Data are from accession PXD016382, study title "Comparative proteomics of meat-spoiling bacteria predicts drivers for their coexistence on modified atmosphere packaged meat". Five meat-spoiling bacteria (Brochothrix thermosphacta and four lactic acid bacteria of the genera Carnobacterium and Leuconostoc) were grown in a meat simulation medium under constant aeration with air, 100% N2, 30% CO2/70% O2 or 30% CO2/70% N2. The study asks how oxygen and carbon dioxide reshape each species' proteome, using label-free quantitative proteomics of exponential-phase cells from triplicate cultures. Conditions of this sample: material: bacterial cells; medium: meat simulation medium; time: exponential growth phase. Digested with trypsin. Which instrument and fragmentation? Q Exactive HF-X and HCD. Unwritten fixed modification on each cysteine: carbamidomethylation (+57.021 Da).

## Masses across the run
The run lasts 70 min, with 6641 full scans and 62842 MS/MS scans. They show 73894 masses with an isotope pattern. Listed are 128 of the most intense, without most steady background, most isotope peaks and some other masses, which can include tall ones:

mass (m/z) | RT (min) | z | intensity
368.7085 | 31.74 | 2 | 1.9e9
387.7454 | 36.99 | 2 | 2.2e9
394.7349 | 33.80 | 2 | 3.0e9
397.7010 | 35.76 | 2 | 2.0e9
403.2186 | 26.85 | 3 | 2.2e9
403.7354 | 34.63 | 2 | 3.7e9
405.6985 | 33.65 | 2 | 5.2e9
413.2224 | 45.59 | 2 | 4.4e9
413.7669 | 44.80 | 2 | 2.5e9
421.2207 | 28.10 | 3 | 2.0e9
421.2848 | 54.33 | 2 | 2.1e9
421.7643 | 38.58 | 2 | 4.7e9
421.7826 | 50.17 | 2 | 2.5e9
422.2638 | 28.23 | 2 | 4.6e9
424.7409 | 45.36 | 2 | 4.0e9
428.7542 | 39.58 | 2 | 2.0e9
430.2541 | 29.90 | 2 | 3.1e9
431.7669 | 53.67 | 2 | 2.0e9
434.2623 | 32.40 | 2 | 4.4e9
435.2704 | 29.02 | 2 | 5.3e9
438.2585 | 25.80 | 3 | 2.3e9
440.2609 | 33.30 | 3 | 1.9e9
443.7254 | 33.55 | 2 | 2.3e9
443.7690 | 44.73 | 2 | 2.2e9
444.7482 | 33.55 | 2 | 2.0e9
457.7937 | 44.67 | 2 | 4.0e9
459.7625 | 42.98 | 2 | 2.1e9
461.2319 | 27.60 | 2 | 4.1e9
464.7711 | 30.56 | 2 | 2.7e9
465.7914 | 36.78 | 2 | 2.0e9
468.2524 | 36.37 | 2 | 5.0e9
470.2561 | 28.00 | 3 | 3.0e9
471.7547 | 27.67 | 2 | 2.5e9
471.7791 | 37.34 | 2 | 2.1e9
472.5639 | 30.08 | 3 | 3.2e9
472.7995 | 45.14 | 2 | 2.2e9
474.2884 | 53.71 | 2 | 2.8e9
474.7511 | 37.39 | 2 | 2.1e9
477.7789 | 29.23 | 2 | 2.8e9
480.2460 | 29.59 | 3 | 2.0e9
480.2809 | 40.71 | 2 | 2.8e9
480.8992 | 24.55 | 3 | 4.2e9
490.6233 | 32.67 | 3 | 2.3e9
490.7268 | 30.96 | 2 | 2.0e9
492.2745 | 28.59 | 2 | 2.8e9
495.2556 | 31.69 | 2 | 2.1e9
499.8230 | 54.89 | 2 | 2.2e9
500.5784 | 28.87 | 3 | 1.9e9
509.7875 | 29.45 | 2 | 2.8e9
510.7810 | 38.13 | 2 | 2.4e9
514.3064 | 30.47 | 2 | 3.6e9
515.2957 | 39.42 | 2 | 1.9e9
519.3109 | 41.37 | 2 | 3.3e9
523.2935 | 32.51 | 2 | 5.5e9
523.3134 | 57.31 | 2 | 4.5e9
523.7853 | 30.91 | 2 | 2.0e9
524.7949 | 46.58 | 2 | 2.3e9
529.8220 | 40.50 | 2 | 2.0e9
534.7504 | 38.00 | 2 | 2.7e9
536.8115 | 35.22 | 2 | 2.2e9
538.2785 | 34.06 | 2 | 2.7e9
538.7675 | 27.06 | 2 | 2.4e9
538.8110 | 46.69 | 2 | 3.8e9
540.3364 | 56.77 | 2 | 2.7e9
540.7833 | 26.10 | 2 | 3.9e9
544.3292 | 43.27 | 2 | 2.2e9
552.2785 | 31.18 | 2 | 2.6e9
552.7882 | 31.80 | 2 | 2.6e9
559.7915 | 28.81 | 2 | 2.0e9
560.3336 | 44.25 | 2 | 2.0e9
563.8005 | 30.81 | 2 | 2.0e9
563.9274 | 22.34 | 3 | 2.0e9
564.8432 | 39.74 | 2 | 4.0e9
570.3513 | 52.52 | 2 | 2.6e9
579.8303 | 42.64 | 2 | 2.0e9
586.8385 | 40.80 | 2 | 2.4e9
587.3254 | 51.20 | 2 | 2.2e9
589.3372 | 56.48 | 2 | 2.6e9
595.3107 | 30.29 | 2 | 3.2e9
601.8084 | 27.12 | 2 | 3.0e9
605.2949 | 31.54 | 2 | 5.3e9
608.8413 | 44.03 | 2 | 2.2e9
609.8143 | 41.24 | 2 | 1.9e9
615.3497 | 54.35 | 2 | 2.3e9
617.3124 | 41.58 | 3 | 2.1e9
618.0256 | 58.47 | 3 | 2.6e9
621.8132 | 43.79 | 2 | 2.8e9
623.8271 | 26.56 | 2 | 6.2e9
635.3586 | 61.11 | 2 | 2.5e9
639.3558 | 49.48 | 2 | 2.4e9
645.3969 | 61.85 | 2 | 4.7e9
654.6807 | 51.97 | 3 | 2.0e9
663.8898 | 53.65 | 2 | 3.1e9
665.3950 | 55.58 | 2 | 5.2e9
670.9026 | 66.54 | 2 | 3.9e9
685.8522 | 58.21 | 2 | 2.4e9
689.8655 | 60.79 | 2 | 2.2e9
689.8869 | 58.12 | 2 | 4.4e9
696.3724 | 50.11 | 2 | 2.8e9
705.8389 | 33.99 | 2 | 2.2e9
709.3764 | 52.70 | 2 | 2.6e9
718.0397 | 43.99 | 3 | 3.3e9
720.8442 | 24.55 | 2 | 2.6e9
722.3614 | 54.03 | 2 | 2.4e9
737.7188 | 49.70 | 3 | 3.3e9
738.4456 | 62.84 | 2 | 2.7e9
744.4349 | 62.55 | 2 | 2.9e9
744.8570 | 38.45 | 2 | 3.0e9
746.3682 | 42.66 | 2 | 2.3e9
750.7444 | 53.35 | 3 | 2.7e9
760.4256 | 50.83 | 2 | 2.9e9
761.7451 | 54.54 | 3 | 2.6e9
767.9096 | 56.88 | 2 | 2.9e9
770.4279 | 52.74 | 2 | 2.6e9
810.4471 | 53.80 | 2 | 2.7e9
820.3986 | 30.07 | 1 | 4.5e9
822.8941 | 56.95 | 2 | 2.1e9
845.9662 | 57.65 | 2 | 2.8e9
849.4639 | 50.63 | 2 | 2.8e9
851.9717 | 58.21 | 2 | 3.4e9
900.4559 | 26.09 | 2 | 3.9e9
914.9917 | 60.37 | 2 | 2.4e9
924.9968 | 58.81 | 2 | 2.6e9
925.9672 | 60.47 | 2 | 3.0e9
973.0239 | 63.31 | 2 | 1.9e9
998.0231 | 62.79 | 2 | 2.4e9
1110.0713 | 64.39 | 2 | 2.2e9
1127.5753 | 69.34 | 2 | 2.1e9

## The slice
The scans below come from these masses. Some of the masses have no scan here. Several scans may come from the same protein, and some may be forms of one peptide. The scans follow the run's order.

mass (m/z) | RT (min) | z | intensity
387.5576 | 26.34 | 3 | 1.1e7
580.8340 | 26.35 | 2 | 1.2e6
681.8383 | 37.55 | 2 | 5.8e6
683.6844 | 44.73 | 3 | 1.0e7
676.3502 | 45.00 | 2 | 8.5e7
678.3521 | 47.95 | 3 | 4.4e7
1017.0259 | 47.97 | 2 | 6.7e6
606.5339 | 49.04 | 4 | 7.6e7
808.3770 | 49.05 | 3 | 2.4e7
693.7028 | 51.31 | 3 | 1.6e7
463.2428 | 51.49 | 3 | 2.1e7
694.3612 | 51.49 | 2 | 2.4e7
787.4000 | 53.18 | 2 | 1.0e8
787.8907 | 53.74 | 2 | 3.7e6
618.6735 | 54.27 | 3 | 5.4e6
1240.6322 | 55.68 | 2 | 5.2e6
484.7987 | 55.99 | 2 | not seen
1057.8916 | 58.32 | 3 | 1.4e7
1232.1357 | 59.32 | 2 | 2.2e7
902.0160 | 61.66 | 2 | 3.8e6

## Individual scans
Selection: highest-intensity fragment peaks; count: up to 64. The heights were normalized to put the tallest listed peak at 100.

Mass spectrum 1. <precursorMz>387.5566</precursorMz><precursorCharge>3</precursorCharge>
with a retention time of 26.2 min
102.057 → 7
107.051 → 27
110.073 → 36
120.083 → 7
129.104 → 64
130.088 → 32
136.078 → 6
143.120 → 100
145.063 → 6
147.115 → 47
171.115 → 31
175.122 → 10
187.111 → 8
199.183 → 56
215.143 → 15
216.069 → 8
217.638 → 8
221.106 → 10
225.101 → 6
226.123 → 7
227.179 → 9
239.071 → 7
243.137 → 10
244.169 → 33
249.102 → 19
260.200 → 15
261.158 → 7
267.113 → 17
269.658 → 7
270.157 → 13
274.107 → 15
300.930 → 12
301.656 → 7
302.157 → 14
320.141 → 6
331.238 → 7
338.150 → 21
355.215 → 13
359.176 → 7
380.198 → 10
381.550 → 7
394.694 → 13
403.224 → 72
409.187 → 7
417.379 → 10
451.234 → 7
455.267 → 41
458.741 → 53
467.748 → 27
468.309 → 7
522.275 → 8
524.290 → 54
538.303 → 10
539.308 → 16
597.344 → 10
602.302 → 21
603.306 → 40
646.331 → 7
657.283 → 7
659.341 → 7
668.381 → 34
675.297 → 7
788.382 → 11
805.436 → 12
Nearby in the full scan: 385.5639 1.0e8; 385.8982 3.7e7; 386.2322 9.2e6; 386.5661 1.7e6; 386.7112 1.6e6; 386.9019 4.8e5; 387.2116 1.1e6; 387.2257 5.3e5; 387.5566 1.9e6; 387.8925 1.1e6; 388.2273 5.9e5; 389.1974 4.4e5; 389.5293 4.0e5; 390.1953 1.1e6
Ranked matches:
1) IIEHAEHALK: 0.99
Source protein: PRD domain-containing protein (RAK27_14310, A0AAW9K9I7)
Annotation:
- 102.06: imm(E)
- 110.07: imm(H)
- 129.10: y1-H2O
- 130.09: y1-NH3
- 147.12: y1
- 199.18: a2
- 227.18: b2
- 260.20: y2
- 320.14: int(EHA-H2O)
- 331.24: y3
- 338.15: int(EHA)
- 380.20: int(IEH)
- 381.55: parent-H2O+++
- 403.22: y7++
- 409.19: int(AEHA)
- 451.23: b8++
- 458.74: y8-H2O++
- 467.75: y8++
- 524.29: y9++
- 597.34: y5
- 668.38: y6
- 805.44: y7

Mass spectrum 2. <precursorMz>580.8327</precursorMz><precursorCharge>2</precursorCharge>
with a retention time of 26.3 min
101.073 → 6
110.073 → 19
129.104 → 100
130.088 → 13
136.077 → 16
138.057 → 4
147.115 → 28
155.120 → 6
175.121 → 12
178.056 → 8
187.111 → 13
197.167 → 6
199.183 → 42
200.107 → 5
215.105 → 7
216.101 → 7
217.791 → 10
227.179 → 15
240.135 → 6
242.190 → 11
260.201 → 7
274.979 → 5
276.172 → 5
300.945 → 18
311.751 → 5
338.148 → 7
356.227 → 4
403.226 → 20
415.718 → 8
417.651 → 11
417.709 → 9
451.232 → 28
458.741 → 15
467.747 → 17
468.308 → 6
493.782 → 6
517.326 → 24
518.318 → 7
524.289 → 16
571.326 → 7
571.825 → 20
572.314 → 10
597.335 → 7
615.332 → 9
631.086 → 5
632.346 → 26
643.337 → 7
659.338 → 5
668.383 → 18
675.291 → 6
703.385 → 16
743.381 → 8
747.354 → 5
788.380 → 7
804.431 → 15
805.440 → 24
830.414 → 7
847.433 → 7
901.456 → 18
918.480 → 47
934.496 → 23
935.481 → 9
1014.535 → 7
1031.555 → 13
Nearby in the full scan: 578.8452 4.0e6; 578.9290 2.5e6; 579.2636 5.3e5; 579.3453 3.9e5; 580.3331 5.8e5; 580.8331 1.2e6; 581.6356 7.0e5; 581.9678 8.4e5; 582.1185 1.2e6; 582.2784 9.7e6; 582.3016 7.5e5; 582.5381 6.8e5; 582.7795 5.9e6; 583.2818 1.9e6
Same neutral mass as scan 1, in a different charge state and at about the same time. Recurring here: scan 1's y1, y2, y5, y6, y7, y7++, y8++ and y9++.
Ranked matches:
1) IIEHAEHALK: 0.99
Source protein: PRD domain-containing protein (RAK27_14310, A0AAW9K9I7)
Annotation:
- 110.07: imm(H)
- 129.10: y1-H2O
- 130.09: y1-NH3
- 147.12: y1
- 199.18: a2
- 227.18: b2
- 242.19: y2-H2O
- 260.20: y2
- 338.15: int(EHA)
- 356.23: b3
- 403.23: y7++
- 415.72: b7++
- 451.23: b8++
- 458.74: y8-H2O++
- 467.75: y8++
- 468.31: y4
- 524.29: y9++
- 571.83: parent-H2O++
- 572.31: parent-NH3++
- 597.34: y5
- 668.38: y6
- 805.44: y7
- 830.41: b7
- 901.46: b8
- 934.50: y8
- 1014.54: b9

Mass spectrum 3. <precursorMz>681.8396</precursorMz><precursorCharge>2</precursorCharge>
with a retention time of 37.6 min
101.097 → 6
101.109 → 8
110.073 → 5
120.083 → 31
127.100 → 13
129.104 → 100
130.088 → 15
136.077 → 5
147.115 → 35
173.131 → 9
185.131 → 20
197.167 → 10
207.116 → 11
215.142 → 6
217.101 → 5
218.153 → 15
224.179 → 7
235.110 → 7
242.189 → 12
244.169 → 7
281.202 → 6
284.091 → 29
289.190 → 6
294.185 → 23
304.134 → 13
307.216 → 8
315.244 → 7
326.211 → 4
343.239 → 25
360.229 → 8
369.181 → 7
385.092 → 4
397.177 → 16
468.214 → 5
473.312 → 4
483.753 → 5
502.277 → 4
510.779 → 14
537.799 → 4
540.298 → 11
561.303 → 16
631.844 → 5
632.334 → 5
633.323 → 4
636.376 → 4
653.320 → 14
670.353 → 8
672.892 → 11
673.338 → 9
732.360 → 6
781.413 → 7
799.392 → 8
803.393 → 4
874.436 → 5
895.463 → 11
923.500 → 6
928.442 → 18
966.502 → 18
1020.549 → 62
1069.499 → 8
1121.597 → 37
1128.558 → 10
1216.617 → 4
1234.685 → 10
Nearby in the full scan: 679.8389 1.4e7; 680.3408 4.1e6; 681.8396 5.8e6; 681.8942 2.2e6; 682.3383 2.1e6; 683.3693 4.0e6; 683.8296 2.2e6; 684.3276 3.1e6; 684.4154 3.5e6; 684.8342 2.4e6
Ranked matches:
1) FSSIEETSYTAK: 0.90
Source protein: Ribosomal protein S18-alanine N-acetyltransferase (rimI, A0AAW9K567)
Annotation:
- 101.11: imm(K)
- 120.08: imm(F)
- 129.10: y1-H2O
- 130.09: y1-NH3
- 136.08: imm(Y)
- 147.12: y1
- 207.12: a2
- 217.10: b2-H2O
- 218.15: y2
- 235.11: b2
- 304.13: b3-H2O
- 653.32: y6-NH3
- 670.35: y6
- 799.39: y7
- 928.44: y8
- 1128.56: y10

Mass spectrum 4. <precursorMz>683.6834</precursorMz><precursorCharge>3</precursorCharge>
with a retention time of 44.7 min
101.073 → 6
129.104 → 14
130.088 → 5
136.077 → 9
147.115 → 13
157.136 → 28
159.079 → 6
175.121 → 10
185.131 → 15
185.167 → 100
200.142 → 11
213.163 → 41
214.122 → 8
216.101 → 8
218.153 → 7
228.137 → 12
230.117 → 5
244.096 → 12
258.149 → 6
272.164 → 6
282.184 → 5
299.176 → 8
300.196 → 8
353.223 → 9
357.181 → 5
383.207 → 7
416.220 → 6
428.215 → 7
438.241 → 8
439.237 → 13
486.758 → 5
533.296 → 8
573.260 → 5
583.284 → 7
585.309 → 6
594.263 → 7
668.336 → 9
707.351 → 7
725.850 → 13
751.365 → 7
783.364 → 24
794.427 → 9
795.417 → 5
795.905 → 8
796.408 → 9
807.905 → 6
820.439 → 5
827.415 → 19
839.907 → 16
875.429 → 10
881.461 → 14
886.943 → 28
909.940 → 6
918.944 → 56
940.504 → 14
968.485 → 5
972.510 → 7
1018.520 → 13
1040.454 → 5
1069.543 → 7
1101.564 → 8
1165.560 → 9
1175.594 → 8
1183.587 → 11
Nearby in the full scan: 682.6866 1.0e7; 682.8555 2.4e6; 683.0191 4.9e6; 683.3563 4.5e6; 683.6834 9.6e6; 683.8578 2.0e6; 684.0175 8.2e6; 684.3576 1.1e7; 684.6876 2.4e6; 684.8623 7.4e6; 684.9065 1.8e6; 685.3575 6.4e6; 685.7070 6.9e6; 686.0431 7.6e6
Ranked matches:
1) LVSAIDDAVM(ox)HSGQAVYTR: 0.99
Source protein: DUF664 domain-containing protein (RAK27_10970, A0AAW9K374)
Annotation:
- 101.07: imm(Q)
- 136.08: imm(Y)
- 157.14: int(AI-CO)
- 159.08: int(SA)
- 175.12: y1
- 185.13: int(AI)
- 185.17: a2
- 213.16: b2
- 258.15: int(VSA)
- 272.16: int(SAI)
- 282.18: b3-H2O
- 299.18: int(QAV)
- 300.20: b3
- 353.22: b4-H2O
- 439.24: y3
- 583.28: y10++
- 668.34: y12++
- 725.85: y13++
- 751.37: y14-CH4SO++
- 783.36: y14++
- 794.43: y7
- 807.91: y15-CH4SO++
- 839.91: y15++
- 875.43: y16++
- 881.46: y8
- 886.94: y17-CH4SO++
- 909.94: y17-H2O++
- 918.94: y17++
- 968.49: y18++
- 1018.52: y9
- 1101.56: y10-CH4SO
- 1165.56: y10
Probably mixed in: AGTNLADKTPEQLLNM(ox)DAK (3+), giving y1 147.12, y2 218.15, b3 230.12, y5 594.26, y6 707.35, y7 820.44

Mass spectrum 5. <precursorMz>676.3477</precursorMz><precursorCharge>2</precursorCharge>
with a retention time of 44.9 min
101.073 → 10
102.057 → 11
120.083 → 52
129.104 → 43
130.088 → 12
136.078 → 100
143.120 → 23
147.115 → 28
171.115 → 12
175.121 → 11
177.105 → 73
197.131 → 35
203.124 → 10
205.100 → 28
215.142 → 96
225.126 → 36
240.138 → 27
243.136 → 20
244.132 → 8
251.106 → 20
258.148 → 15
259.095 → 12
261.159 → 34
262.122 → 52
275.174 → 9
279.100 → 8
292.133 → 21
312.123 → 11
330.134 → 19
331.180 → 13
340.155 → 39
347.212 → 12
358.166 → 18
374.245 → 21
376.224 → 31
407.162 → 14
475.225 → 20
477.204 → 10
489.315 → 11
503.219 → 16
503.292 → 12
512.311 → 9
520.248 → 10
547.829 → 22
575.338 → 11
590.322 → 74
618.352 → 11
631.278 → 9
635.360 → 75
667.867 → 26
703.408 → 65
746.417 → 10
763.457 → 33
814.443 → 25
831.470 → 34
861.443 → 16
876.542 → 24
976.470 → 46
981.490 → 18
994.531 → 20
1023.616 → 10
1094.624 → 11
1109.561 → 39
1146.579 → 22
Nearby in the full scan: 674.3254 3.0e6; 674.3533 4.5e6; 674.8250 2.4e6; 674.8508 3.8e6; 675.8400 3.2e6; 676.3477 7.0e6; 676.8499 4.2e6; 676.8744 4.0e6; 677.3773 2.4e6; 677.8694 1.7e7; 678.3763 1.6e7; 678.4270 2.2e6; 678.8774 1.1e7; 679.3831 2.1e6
Ranked matches:
1) ELDYQISELNK: 0.99
Source protein: DUF664 domain-containing protein (RAK27_10970, A0AAW9K374)
Annotation:
- 101.07: imm(Q)
- 102.06: a1
- 129.10: y1-H2O
- 130.09: y1-NH3
- 136.08: imm(Y)
- 147.12: y1
- 215.14: a2
- 225.13: b2-H2O
- 243.14: b2
- 244.13: y2-NH3
- 251.11: int(DY-CO)
- 261.16: y2
- 279.10: int(DY)
- 292.13: int(YQ)
- 340.16: b3-H2O
- 358.17: b3
- 374.25: y3
- 407.16: int(DYQ)
- 503.22: b4-H2O
- 503.29: y4
- 520.25: int(LDYQ)
- 590.32: y5
- 631.28: b5-H2O
- 703.41: y6
- 814.44: y7-NH3
- 831.47: y7
- 994.53: y8
- 1109.56: y9

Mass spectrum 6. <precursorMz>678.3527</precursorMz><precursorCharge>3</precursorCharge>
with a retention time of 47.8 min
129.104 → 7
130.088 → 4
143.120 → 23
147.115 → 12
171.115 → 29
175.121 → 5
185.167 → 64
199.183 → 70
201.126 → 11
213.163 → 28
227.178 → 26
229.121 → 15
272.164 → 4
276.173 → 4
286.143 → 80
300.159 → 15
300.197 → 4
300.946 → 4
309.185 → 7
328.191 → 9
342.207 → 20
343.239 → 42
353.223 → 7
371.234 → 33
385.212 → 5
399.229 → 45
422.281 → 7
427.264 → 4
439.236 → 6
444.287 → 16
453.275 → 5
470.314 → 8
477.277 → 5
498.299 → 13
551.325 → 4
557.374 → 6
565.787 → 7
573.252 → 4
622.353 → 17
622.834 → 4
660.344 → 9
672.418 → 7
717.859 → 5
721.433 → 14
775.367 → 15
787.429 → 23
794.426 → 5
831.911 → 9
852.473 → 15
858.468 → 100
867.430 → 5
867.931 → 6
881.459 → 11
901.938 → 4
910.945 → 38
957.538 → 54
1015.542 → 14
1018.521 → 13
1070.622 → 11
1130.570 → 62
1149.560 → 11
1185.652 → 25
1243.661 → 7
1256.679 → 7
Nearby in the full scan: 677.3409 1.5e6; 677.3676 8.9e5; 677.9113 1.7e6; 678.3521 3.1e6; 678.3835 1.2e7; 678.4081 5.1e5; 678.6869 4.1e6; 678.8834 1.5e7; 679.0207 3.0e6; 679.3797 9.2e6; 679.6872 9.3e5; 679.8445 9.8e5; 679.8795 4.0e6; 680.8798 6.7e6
Against scan 4, this peptide measures about 15.99 Da lighter. Recurring here: scan 4's b2, b3, y1, y3, y7, y8 and y9. Moved by the same mass, divided by the ion's charge: scan 4's y10 to 1149.56, y12++ to 660.34, y13++ to 717.86, y14++ to 775.37, y15++ to 831.91.
Ranked matches:
1) LVSAIDDAVMHSGQAVYTR: 0.99
Source protein: DUF664 domain-containing protein (RAK27_10970, A0AAW9K374)
Annotation:
- 175.12: y1
- 185.17: a2
- 213.16: b2
- 272.16: int(SAI)
- 276.17: y2
- 300.16: int(AID)
- 300.20: b3
- 353.22: b4-H2O
- 371.23: b4
- 439.24: y3
- 660.34: y12++
- 717.86: y13++
- 775.37: y14++
- 794.43: y7
- 831.91: y15++
- 867.43: y16++
- 867.93: y16++ M+1
- 881.46: y8
- 901.94: y17-H2O++
- 910.95: y17++
- 1018.52: y9
- 1149.56: y10
Probably mixed in: VADLVADDITPVK (2+), giving y1 147.12, b2 171.12, b3 286.14, y3 343.24, b4 399.23, y4 444.29, b5 498.30, y5 557.37, y7 787.43, y8 858.47, y9 957.54, y10 1070.62, y11 1185.65

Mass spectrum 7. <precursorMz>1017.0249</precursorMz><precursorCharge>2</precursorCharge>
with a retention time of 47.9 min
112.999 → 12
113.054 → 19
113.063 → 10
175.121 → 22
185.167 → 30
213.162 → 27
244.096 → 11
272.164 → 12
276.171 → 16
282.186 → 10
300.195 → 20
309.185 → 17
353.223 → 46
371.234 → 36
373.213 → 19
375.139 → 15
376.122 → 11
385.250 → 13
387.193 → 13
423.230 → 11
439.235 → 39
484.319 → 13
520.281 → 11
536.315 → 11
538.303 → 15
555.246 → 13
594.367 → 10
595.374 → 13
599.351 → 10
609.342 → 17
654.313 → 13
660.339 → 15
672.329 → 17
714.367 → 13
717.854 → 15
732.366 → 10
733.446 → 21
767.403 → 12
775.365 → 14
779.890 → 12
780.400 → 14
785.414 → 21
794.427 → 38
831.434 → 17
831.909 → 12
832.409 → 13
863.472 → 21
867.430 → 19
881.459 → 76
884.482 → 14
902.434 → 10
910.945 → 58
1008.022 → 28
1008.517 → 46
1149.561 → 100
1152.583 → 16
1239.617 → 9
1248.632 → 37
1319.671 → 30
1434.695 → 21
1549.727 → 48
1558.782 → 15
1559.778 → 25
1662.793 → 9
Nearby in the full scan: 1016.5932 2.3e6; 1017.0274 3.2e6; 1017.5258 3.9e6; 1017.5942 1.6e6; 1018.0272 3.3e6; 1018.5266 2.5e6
Same neutral mass as scan 6, in a different charge state and at about the same time. The peaks in common include scan 6's y8, y10, y12++, y13++, y14++, y15++, y16++ and y17++.
Ranked matches:
1) LVSAIDDAVMHSGQAVYTR: 0.99
Source protein: DUF664 domain-containing protein (RAK27_10970, A0AAW9K374)
Annotation:
- 175.12: y1
- 185.17: a2
- 213.16: b2
- 272.16: int(SAI)
- 276.17: y2
- 282.19: b3-H2O
- 300.20: b3
- 353.22: b4-H2O
- 371.23: b4
- 387.19: int(SAID)
- 439.24: y3
- 484.32: b5
- 538.30: y4
- 599.35: b6
- 609.34: y5
- 660.34: y12++
- 717.85: y13++
- 767.40: b8-H2O
- 775.37: y14++
- 785.41: b8
- 794.43: y7
- 831.91: y15++
- 832.41: y15++ M+1
- 867.43: y16++
- 881.46: y8
- 884.48: b9
- 902.43: y17-NH3++
- 910.95: y17++
- 1008.02: parent-H2O++
- 1008.52: parent-NH3++
- 1149.56: y10
- 1152.58: b11
- 1239.62: b12
- 1248.63: y11
- 1319.67: y12
- 1434.70: y13
- 1549.73: y14

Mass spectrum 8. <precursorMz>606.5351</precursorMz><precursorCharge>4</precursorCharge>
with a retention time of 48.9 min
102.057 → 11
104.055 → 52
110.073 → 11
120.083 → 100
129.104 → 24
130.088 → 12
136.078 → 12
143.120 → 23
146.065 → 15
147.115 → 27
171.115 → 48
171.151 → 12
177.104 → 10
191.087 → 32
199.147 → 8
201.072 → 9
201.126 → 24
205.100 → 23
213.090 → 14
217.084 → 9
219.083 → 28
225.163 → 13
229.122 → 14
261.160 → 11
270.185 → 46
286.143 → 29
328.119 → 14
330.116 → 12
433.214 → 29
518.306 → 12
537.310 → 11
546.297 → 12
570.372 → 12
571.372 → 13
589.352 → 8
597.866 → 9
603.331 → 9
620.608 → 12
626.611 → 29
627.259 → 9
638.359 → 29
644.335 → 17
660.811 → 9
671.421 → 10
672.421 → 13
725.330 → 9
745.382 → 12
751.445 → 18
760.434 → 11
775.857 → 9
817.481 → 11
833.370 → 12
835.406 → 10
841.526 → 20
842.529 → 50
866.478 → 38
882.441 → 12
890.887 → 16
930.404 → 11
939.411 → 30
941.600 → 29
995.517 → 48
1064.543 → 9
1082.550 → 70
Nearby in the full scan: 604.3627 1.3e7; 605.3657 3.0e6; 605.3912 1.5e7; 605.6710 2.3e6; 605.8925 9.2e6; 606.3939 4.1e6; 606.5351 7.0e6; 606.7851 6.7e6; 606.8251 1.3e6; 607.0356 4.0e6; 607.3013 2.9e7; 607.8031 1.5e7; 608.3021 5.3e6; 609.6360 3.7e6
Ranked matches:
1) FGLDLPN(deam)DTEDWHHTPEEAAK: 0.98
Source protein: DUF664 domain-containing protein (RAK27_10970, A0AAW9K374)
Annotation:
- 102.06: imm(E)
- 110.07: imm(H)
- 120.08: imm(F)
- 129.10: y1-H2O
- 130.09: y1-NH3
- 147.12: y1
- 177.10: a2
- 201.13: y2-NH3
- 205.10: b2
- 286.14: int(GLD)
- 328.12: int(PN(deam)D)
- 433.21: b4
- 518.31: a5
- 546.30: b5
- 626.61: y16+++
- 644.34: y6
- 660.81: y11++
- 725.33: y12++
- 745.38: y7
- 775.86: y13++
- 833.37: y14++
- 882.44: y8
- 890.89: y15++
- 930.40: b16-NH3++
- 939.41: y16++

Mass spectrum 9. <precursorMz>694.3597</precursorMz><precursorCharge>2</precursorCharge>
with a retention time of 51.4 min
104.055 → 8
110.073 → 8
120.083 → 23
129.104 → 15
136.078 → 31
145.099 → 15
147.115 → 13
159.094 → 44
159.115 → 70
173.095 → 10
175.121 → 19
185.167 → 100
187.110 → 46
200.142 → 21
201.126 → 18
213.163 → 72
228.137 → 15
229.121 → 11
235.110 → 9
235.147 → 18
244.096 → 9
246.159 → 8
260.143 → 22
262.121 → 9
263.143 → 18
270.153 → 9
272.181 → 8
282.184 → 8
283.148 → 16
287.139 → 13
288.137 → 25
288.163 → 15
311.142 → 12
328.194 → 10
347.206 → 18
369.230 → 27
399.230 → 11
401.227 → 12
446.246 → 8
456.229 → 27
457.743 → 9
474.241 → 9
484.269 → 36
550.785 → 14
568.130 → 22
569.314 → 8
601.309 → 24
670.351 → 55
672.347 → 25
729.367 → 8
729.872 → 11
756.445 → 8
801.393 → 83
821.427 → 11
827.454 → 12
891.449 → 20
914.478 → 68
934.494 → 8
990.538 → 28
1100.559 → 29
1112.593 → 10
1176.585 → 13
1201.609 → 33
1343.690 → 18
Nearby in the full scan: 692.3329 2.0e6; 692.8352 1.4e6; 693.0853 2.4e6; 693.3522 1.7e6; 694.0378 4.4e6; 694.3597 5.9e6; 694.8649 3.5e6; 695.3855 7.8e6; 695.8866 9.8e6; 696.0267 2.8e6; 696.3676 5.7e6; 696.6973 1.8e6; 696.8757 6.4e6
Ranked matches:
1) SVTWLMWHTAR: 0.99
Source protein: DUF664 domain-containing protein (RAK27_10970, A0AAW9K374)
Annotation:
- 104.06: imm(M)
- 110.07: imm(H)
- 145.10: int(TA-CO)
- 159.09: imm(W)
- 159.12: a2
- 173.10: int(TA)
- 175.12: y1
- 187.11: b2
- 201.13: int(VT)
- 246.16: y2
- 260.14: int(TW-CO)
- 288.14: int(TW)
- 347.21: y3
- 446.25: a4
- 456.23: b4-H2O
- 457.74: y7++
- 474.24: b4
- 484.27: y4
- 550.79: y8++
- 569.31: b5-H2O
- 601.31: y9++
- 670.35: y5
- 801.39: y6
- 914.48: y7
- 1100.56: y8
- 1201.61: y9

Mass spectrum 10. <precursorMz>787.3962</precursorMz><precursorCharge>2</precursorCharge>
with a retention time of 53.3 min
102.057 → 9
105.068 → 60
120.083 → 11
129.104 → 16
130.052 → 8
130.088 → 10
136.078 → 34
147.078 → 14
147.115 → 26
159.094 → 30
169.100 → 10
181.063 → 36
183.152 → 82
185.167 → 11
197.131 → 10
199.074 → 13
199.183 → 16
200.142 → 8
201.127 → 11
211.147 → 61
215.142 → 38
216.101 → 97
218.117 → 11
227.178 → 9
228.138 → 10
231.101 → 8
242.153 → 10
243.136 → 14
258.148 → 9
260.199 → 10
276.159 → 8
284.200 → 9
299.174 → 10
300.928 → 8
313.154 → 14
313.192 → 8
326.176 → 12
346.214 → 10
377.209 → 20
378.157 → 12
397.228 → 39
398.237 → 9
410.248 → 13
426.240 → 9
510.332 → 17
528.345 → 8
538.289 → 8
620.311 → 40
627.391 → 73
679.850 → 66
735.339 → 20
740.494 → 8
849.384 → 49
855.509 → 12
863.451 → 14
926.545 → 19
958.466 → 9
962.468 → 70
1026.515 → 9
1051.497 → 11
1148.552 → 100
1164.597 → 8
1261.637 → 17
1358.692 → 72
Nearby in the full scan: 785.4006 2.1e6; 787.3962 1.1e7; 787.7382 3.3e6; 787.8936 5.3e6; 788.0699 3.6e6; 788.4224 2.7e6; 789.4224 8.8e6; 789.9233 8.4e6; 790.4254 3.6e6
Ranked matches:
1) SQPLWLNDGWTEK: 0.99
Source protein: DUF664 domain-containing protein (RAK27_10970, A0AAW9K374)
Annotation:
- 102.06: imm(E)
- 129.10: y1-H2O
- 130.09: y1-NH3
- 147.12: y1
- 159.09: imm(W)
- 183.15: int(PL-CO)
- 199.07: b2-NH3
- 200.14: int(LN-CO)
- 211.15: int(PL)
- 216.10: b2
- 228.14: int(LN)
- 231.10: int(TE)
- 258.15: y2-H2O
- 276.16: y2
- 313.15: b3
- 377.21: y3
- 397.23: int(PLW)
- 426.24: b4
- 620.31: y5
- 679.85: y11++
- 735.34: y6
- 849.38: y7
- 962.47: y8
- 1148.55: y9
- 1261.64: y10
- 1358.69: y11

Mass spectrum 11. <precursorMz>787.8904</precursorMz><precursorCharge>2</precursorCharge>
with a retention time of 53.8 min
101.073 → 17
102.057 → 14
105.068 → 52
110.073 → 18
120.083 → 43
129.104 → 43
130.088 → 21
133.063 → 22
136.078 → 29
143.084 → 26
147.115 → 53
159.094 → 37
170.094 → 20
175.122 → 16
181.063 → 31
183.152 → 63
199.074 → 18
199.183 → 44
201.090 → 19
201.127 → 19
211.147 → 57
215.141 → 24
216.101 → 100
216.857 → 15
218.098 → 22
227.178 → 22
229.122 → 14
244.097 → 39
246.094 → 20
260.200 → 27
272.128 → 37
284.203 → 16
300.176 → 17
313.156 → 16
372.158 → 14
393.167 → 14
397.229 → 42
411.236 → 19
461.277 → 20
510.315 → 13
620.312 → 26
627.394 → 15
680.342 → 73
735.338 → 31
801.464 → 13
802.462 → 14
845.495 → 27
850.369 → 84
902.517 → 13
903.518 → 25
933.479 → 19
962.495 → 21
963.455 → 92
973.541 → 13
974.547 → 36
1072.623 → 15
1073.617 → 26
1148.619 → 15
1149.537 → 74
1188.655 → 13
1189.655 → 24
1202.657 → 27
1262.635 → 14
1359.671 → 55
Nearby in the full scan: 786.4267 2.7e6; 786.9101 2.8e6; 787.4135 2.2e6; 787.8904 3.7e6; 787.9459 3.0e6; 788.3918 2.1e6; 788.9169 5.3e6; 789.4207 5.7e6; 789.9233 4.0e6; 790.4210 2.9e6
Compared with scan 10, the neutral mass is about 0.99 Da heavier. Shared peaks include scan 10's b2, b3, y1, y5 and y6. Moved by the same mass, divided by the ion's charge: scan 10's y7 to 850.37, y8 to 963.46, y9 to 1149.54, y11 to 1359.67, y11++ to 680.34.
Ranked matches:
1) SQPLWLN(deam)DGWTEK: 0.99
Source protein: DUF664 domain-containing protein (RAK27_10970, A0AAW9K374)
Annotation:
- 101.07: imm(Q)
- 102.06: imm(E)
- 129.10: y1-H2O
- 130.09: y1-NH3
- 147.12: y1
- 159.09: imm(W)
- 199.07: b2-NH3
- 216.10: b2
- 313.16: b3
- 397.23: int(PLW)
- 510.32: int(PLWL)
- 620.31: y5
- 680.34: y11++
- 735.34: y6
- 850.37: y7
- 963.46: y8
- 1149.54: y9
- 1359.67: y11

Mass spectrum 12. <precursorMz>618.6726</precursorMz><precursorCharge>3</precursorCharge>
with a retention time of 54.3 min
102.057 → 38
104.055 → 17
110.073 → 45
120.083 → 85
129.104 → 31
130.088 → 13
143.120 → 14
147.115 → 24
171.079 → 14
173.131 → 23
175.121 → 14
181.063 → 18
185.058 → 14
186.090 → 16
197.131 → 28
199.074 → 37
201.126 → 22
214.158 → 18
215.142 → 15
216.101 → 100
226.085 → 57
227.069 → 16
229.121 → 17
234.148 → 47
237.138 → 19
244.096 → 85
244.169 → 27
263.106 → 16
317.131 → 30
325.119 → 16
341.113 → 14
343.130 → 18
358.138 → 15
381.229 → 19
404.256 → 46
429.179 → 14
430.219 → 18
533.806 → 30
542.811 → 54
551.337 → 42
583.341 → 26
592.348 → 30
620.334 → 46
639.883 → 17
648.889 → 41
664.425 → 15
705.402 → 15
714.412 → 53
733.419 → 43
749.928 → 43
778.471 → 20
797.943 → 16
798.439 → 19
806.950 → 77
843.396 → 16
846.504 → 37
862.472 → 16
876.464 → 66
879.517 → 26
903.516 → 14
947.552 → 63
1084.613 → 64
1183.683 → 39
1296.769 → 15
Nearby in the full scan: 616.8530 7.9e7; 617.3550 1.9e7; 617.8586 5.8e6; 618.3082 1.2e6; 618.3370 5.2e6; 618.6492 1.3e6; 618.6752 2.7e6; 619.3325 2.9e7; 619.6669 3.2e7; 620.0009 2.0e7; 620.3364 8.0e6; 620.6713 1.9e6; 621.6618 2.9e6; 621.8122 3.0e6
Ranked matches:
1) QLFDEVELTNIAVHPK as its M+1 isotope: 0.90
Source protein: Ribosomal protein S18-alanine N-acetyltransferase (rimI, A0AAW9K567)
Annotation:
- 102.06: imm(E)
- 110.07: imm(H)
- 120.08: imm(F)
- 129.10: y1-H2O
- 130.09: y1-NH3
- 147.12: y1
- 214.16: a2
- 244.17: y2
- 381.23: y3
- 551.34: y5
- 664.43: y6
- 778.47: y7
- 843.40: b7-H2O
- 879.52: y8

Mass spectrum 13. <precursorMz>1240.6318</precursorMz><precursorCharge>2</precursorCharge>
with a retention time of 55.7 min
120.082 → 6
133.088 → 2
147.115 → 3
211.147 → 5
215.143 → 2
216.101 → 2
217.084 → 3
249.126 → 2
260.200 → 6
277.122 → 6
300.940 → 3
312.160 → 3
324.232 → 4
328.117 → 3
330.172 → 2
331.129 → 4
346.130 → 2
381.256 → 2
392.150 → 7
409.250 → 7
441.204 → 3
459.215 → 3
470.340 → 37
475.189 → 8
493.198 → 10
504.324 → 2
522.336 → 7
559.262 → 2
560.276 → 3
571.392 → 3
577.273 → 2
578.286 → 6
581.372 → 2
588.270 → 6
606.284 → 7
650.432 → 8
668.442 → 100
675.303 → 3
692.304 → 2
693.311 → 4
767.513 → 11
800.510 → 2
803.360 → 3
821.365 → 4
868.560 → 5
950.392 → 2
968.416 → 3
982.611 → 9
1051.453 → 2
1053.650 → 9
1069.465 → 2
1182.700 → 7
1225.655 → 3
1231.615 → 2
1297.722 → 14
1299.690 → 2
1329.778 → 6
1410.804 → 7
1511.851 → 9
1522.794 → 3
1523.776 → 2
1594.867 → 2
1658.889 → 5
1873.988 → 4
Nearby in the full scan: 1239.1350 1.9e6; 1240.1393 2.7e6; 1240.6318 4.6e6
Ranked matches:
1) FEDTLSQM(ox)TLDEANTVPTPLIK as its M+1 isotope: 0.99
Source protein: DUF664 domain-containing protein (RAK27_10970, A0AAW9K374)
Annotation:
- 120.08: imm(F)
- 147.12: y1
- 211.15: int(PL)
- 215.14: int(TL)
- 216.10: int(SQ)
- 217.08: int(DT)
- 249.13: a2
- 260.20: y2
- 277.12: b2
- 312.16: int(DTL-H2O)
- 324.23: int(PLI)
- 328.12: int(EDT-H2O)
- 330.17: int(DTL)
- 346.13: int(EDT)
- 392.15: b3
- 409.25: int(PTPL)
- 459.22: int(EDTL)
- 470.34: y4
- 475.19: b4-H2O
- 493.20: b4
- 522.34: int(PTPLI)
- 571.39: y5
- 578.29: a5
- 588.27: b5-H2O
- 606.28: b5
- 650.43: y6-H2O
- 668.44: y6
- 675.30: b6-H2O
- 693.31: b6
- 767.51: y7
- 803.36: b7-H2O
- 868.56: y8
- 968.42: b8
- 982.61: y9
- 1051.45: b9-H2O
- 1053.65: y10
- 1069.47: b9
- 1231.62: parent-NH3++
- 1297.72: y12
- 1410.80: y13
- 1511.85: y14
- 1658.89: y15
- 1873.99: y17

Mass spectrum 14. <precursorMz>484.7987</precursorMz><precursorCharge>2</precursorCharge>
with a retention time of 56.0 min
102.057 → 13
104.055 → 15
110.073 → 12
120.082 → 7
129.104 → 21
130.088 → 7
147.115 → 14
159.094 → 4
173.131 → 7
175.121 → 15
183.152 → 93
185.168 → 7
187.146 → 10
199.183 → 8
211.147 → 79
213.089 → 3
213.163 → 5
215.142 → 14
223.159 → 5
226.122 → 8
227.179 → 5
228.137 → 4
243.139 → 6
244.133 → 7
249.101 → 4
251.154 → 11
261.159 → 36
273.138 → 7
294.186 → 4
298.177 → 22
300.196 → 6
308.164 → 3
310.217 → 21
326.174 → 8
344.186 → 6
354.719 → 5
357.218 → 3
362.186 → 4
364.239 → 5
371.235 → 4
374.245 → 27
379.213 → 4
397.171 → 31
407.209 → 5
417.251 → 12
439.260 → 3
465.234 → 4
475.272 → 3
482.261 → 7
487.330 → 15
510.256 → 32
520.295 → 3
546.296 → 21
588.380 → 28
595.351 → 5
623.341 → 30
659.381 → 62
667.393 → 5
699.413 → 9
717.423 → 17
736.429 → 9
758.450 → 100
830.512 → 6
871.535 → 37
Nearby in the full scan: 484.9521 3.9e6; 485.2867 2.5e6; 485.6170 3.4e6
Ranked matches: unassigned

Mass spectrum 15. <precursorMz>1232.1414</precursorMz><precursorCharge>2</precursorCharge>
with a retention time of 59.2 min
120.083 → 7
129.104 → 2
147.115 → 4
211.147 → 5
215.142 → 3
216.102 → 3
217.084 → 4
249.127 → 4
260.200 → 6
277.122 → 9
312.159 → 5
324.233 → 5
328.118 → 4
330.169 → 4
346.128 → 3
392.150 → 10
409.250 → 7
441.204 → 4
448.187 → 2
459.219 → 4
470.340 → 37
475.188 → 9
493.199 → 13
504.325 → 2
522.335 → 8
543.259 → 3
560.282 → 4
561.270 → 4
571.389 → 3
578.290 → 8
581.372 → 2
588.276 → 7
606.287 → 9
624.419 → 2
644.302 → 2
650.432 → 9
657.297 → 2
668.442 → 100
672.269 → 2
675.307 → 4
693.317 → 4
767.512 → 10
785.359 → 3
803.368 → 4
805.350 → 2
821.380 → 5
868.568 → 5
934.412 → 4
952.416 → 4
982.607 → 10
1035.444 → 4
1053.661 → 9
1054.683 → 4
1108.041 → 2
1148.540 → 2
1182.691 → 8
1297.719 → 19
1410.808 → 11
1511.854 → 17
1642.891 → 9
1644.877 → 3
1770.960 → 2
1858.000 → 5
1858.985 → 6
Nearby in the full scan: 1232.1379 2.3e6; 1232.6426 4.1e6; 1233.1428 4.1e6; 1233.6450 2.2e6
Ranked matches:
1) FEDTLSQMTLDEANTVPTPLIK: 0.99
Source protein: DUF664 domain-containing protein (RAK27_10970, A0AAW9K374)
Annotation:
- 120.08: imm(F)
- 129.10: y1-H2O
- 147.12: y1
- 211.15: int(PL)
- 215.14: int(TL)
- 216.10: int(SQ)
- 217.08: int(DT)
- 249.13: a2
- 260.20: y2
- 277.12: b2
- 312.16: int(DTL-H2O)
- 324.23: int(PLI)
- 328.12: int(EDT-H2O)
- 330.17: int(DTL)
- 346.13: int(EDT)
- 392.15: b3
- 409.25: int(PTPL)
- 470.34: y4
- 475.19: b4-H2O
- 493.20: b4
- 522.34: int(PTPLI)
- 571.39: y5
- 578.29: a5
- 588.28: b5-H2O
- 606.29: b5
- 650.43: y6-H2O
- 668.44: y6
- 675.31: b6-H2O
- 693.32: b6
- 767.51: y7
- 803.37: b7-H2O
- 821.38: b7
- 868.57: y8
- 934.41: b8-H2O
- 952.42: b8
- 982.61: y9
- 1148.54: b10-H2O
- 1182.69: y11
- 1297.72: y12
- 1410.81: y13
- 1511.85: y14
- 1642.89: y15
- 1770.96: y16
- 1858.00: y17

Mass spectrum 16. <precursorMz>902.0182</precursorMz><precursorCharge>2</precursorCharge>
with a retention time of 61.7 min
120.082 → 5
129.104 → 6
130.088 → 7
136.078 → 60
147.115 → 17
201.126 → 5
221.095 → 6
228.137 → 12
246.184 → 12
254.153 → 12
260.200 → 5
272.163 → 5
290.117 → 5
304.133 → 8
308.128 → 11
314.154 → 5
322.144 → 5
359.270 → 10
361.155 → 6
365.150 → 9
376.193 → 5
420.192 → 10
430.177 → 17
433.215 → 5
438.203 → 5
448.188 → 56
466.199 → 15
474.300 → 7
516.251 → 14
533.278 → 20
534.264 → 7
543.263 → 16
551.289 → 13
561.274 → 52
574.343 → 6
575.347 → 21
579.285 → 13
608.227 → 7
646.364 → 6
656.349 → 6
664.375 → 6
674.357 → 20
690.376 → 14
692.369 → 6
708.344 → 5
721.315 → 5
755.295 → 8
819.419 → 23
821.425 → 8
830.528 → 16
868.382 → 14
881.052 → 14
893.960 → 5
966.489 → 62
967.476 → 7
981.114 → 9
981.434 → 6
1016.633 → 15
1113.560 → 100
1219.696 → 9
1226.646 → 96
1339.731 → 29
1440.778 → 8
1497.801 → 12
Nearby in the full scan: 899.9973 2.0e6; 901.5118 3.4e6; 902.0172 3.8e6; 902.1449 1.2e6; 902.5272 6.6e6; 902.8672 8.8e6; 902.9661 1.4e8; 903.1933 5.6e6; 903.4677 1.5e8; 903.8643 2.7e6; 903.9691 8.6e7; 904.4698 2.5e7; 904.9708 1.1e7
Ranked matches:
1) VQGQGLSQAFLVQWIK as its M+1 isotope: 0.60
2) something else: 0.40
Source protein: Ribosomal protein S18-alanine N-acetyltransferase (rimI, A0AAW9K567), if the peptide is right
Annotation:
- 120.08: imm(F)
- 129.10: y1-H2O
- 130.09: y1-NH3
- 147.12: y1
- 228.14: b2
- 260.20: y2
- 574.34: y4
- 575.35: y4 M+1
- 1219.70: y10

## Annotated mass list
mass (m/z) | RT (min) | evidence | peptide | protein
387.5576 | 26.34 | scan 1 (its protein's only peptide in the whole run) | IIEHAEHALK | PRD domain-containing protein (A0AAW9K9I7) (rests on one peptide)
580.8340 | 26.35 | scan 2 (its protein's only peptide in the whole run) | IIEHAEHALK | PRD domain-containing protein (A0AAW9K9I7) (rests on one peptide)
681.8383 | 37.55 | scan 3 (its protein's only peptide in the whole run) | FSSIEETSYTAK | rimI (rests on one peptide)
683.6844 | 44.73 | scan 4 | LVSAIDDAVM(ox)HSGQAVYTR | DUF664 domain-containing protein (A0AAW9K374)
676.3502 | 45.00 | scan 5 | ELDYQISELNK | DUF664 domain-containing protein (A0AAW9K374)
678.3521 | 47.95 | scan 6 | LVSAIDDAVMHSGQAVYTR | DUF664 domain-containing protein (A0AAW9K374)
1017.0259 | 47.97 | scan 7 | LVSAIDDAVMHSGQAVYTR | DUF664 domain-containing protein (A0AAW9K374)
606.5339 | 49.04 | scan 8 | FGLDLPN(deam)DTEDWHHTPEEAAK | DUF664 domain-containing protein (A0AAW9K374)
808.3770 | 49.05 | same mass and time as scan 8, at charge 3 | FGLDLPN(deam)DTEDWHHTPEEAAK | DUF664 domain-containing protein (A0AAW9K374)
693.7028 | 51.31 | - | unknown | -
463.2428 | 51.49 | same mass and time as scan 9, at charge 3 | SVTWLMWHTAR | DUF664 domain-containing protein (A0AAW9K374)
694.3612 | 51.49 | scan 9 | SVTWLMWHTAR | DUF664 domain-containing protein (A0AAW9K374)
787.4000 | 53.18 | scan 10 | SQPLWLNDGWTEK | DUF664 domain-containing protein (A0AAW9K374)
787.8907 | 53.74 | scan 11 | SQPLWLN(deam)DGWTEK | DUF664 domain-containing protein (A0AAW9K374)
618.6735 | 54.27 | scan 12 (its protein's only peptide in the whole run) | QLFDEVELTNIAVHPK as its M+1 isotope | rimI (rests on one peptide)
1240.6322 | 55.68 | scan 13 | FEDTLSQM(ox)TLDEANTVPTPLIK as its M+1 isotope | DUF664 domain-containing protein (A0AAW9K374)
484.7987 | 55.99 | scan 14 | unknown | -
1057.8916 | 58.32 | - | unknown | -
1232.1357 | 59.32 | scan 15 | FEDTLSQMTLDEANTVPTPLIK | DUF664 domain-containing protein (A0AAW9K374)
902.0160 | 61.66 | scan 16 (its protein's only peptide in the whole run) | VQGQGLSQAFLVQWIK as its M+1 isotope (uncertain) | rimI, if the peptide is right (rests on one peptide)

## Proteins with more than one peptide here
- Scans 3 and 12: 2 peptides of Ribosomal protein S18-alanine N-acetyltransferase (rimI, A0AAW9K567). These scans cover residues 17-28 and 77-92 of its 163 residues. Scan 16 may belong here too.
- Scans 4, 5, 6, 7, 8, 9, 10, 11, 13 and 15: 6 peptides of DUF664 domain-containing protein (RAK27_10970, A0AAW9K374). These scans cover residues 18-95 and 145-163 of its 169 residues.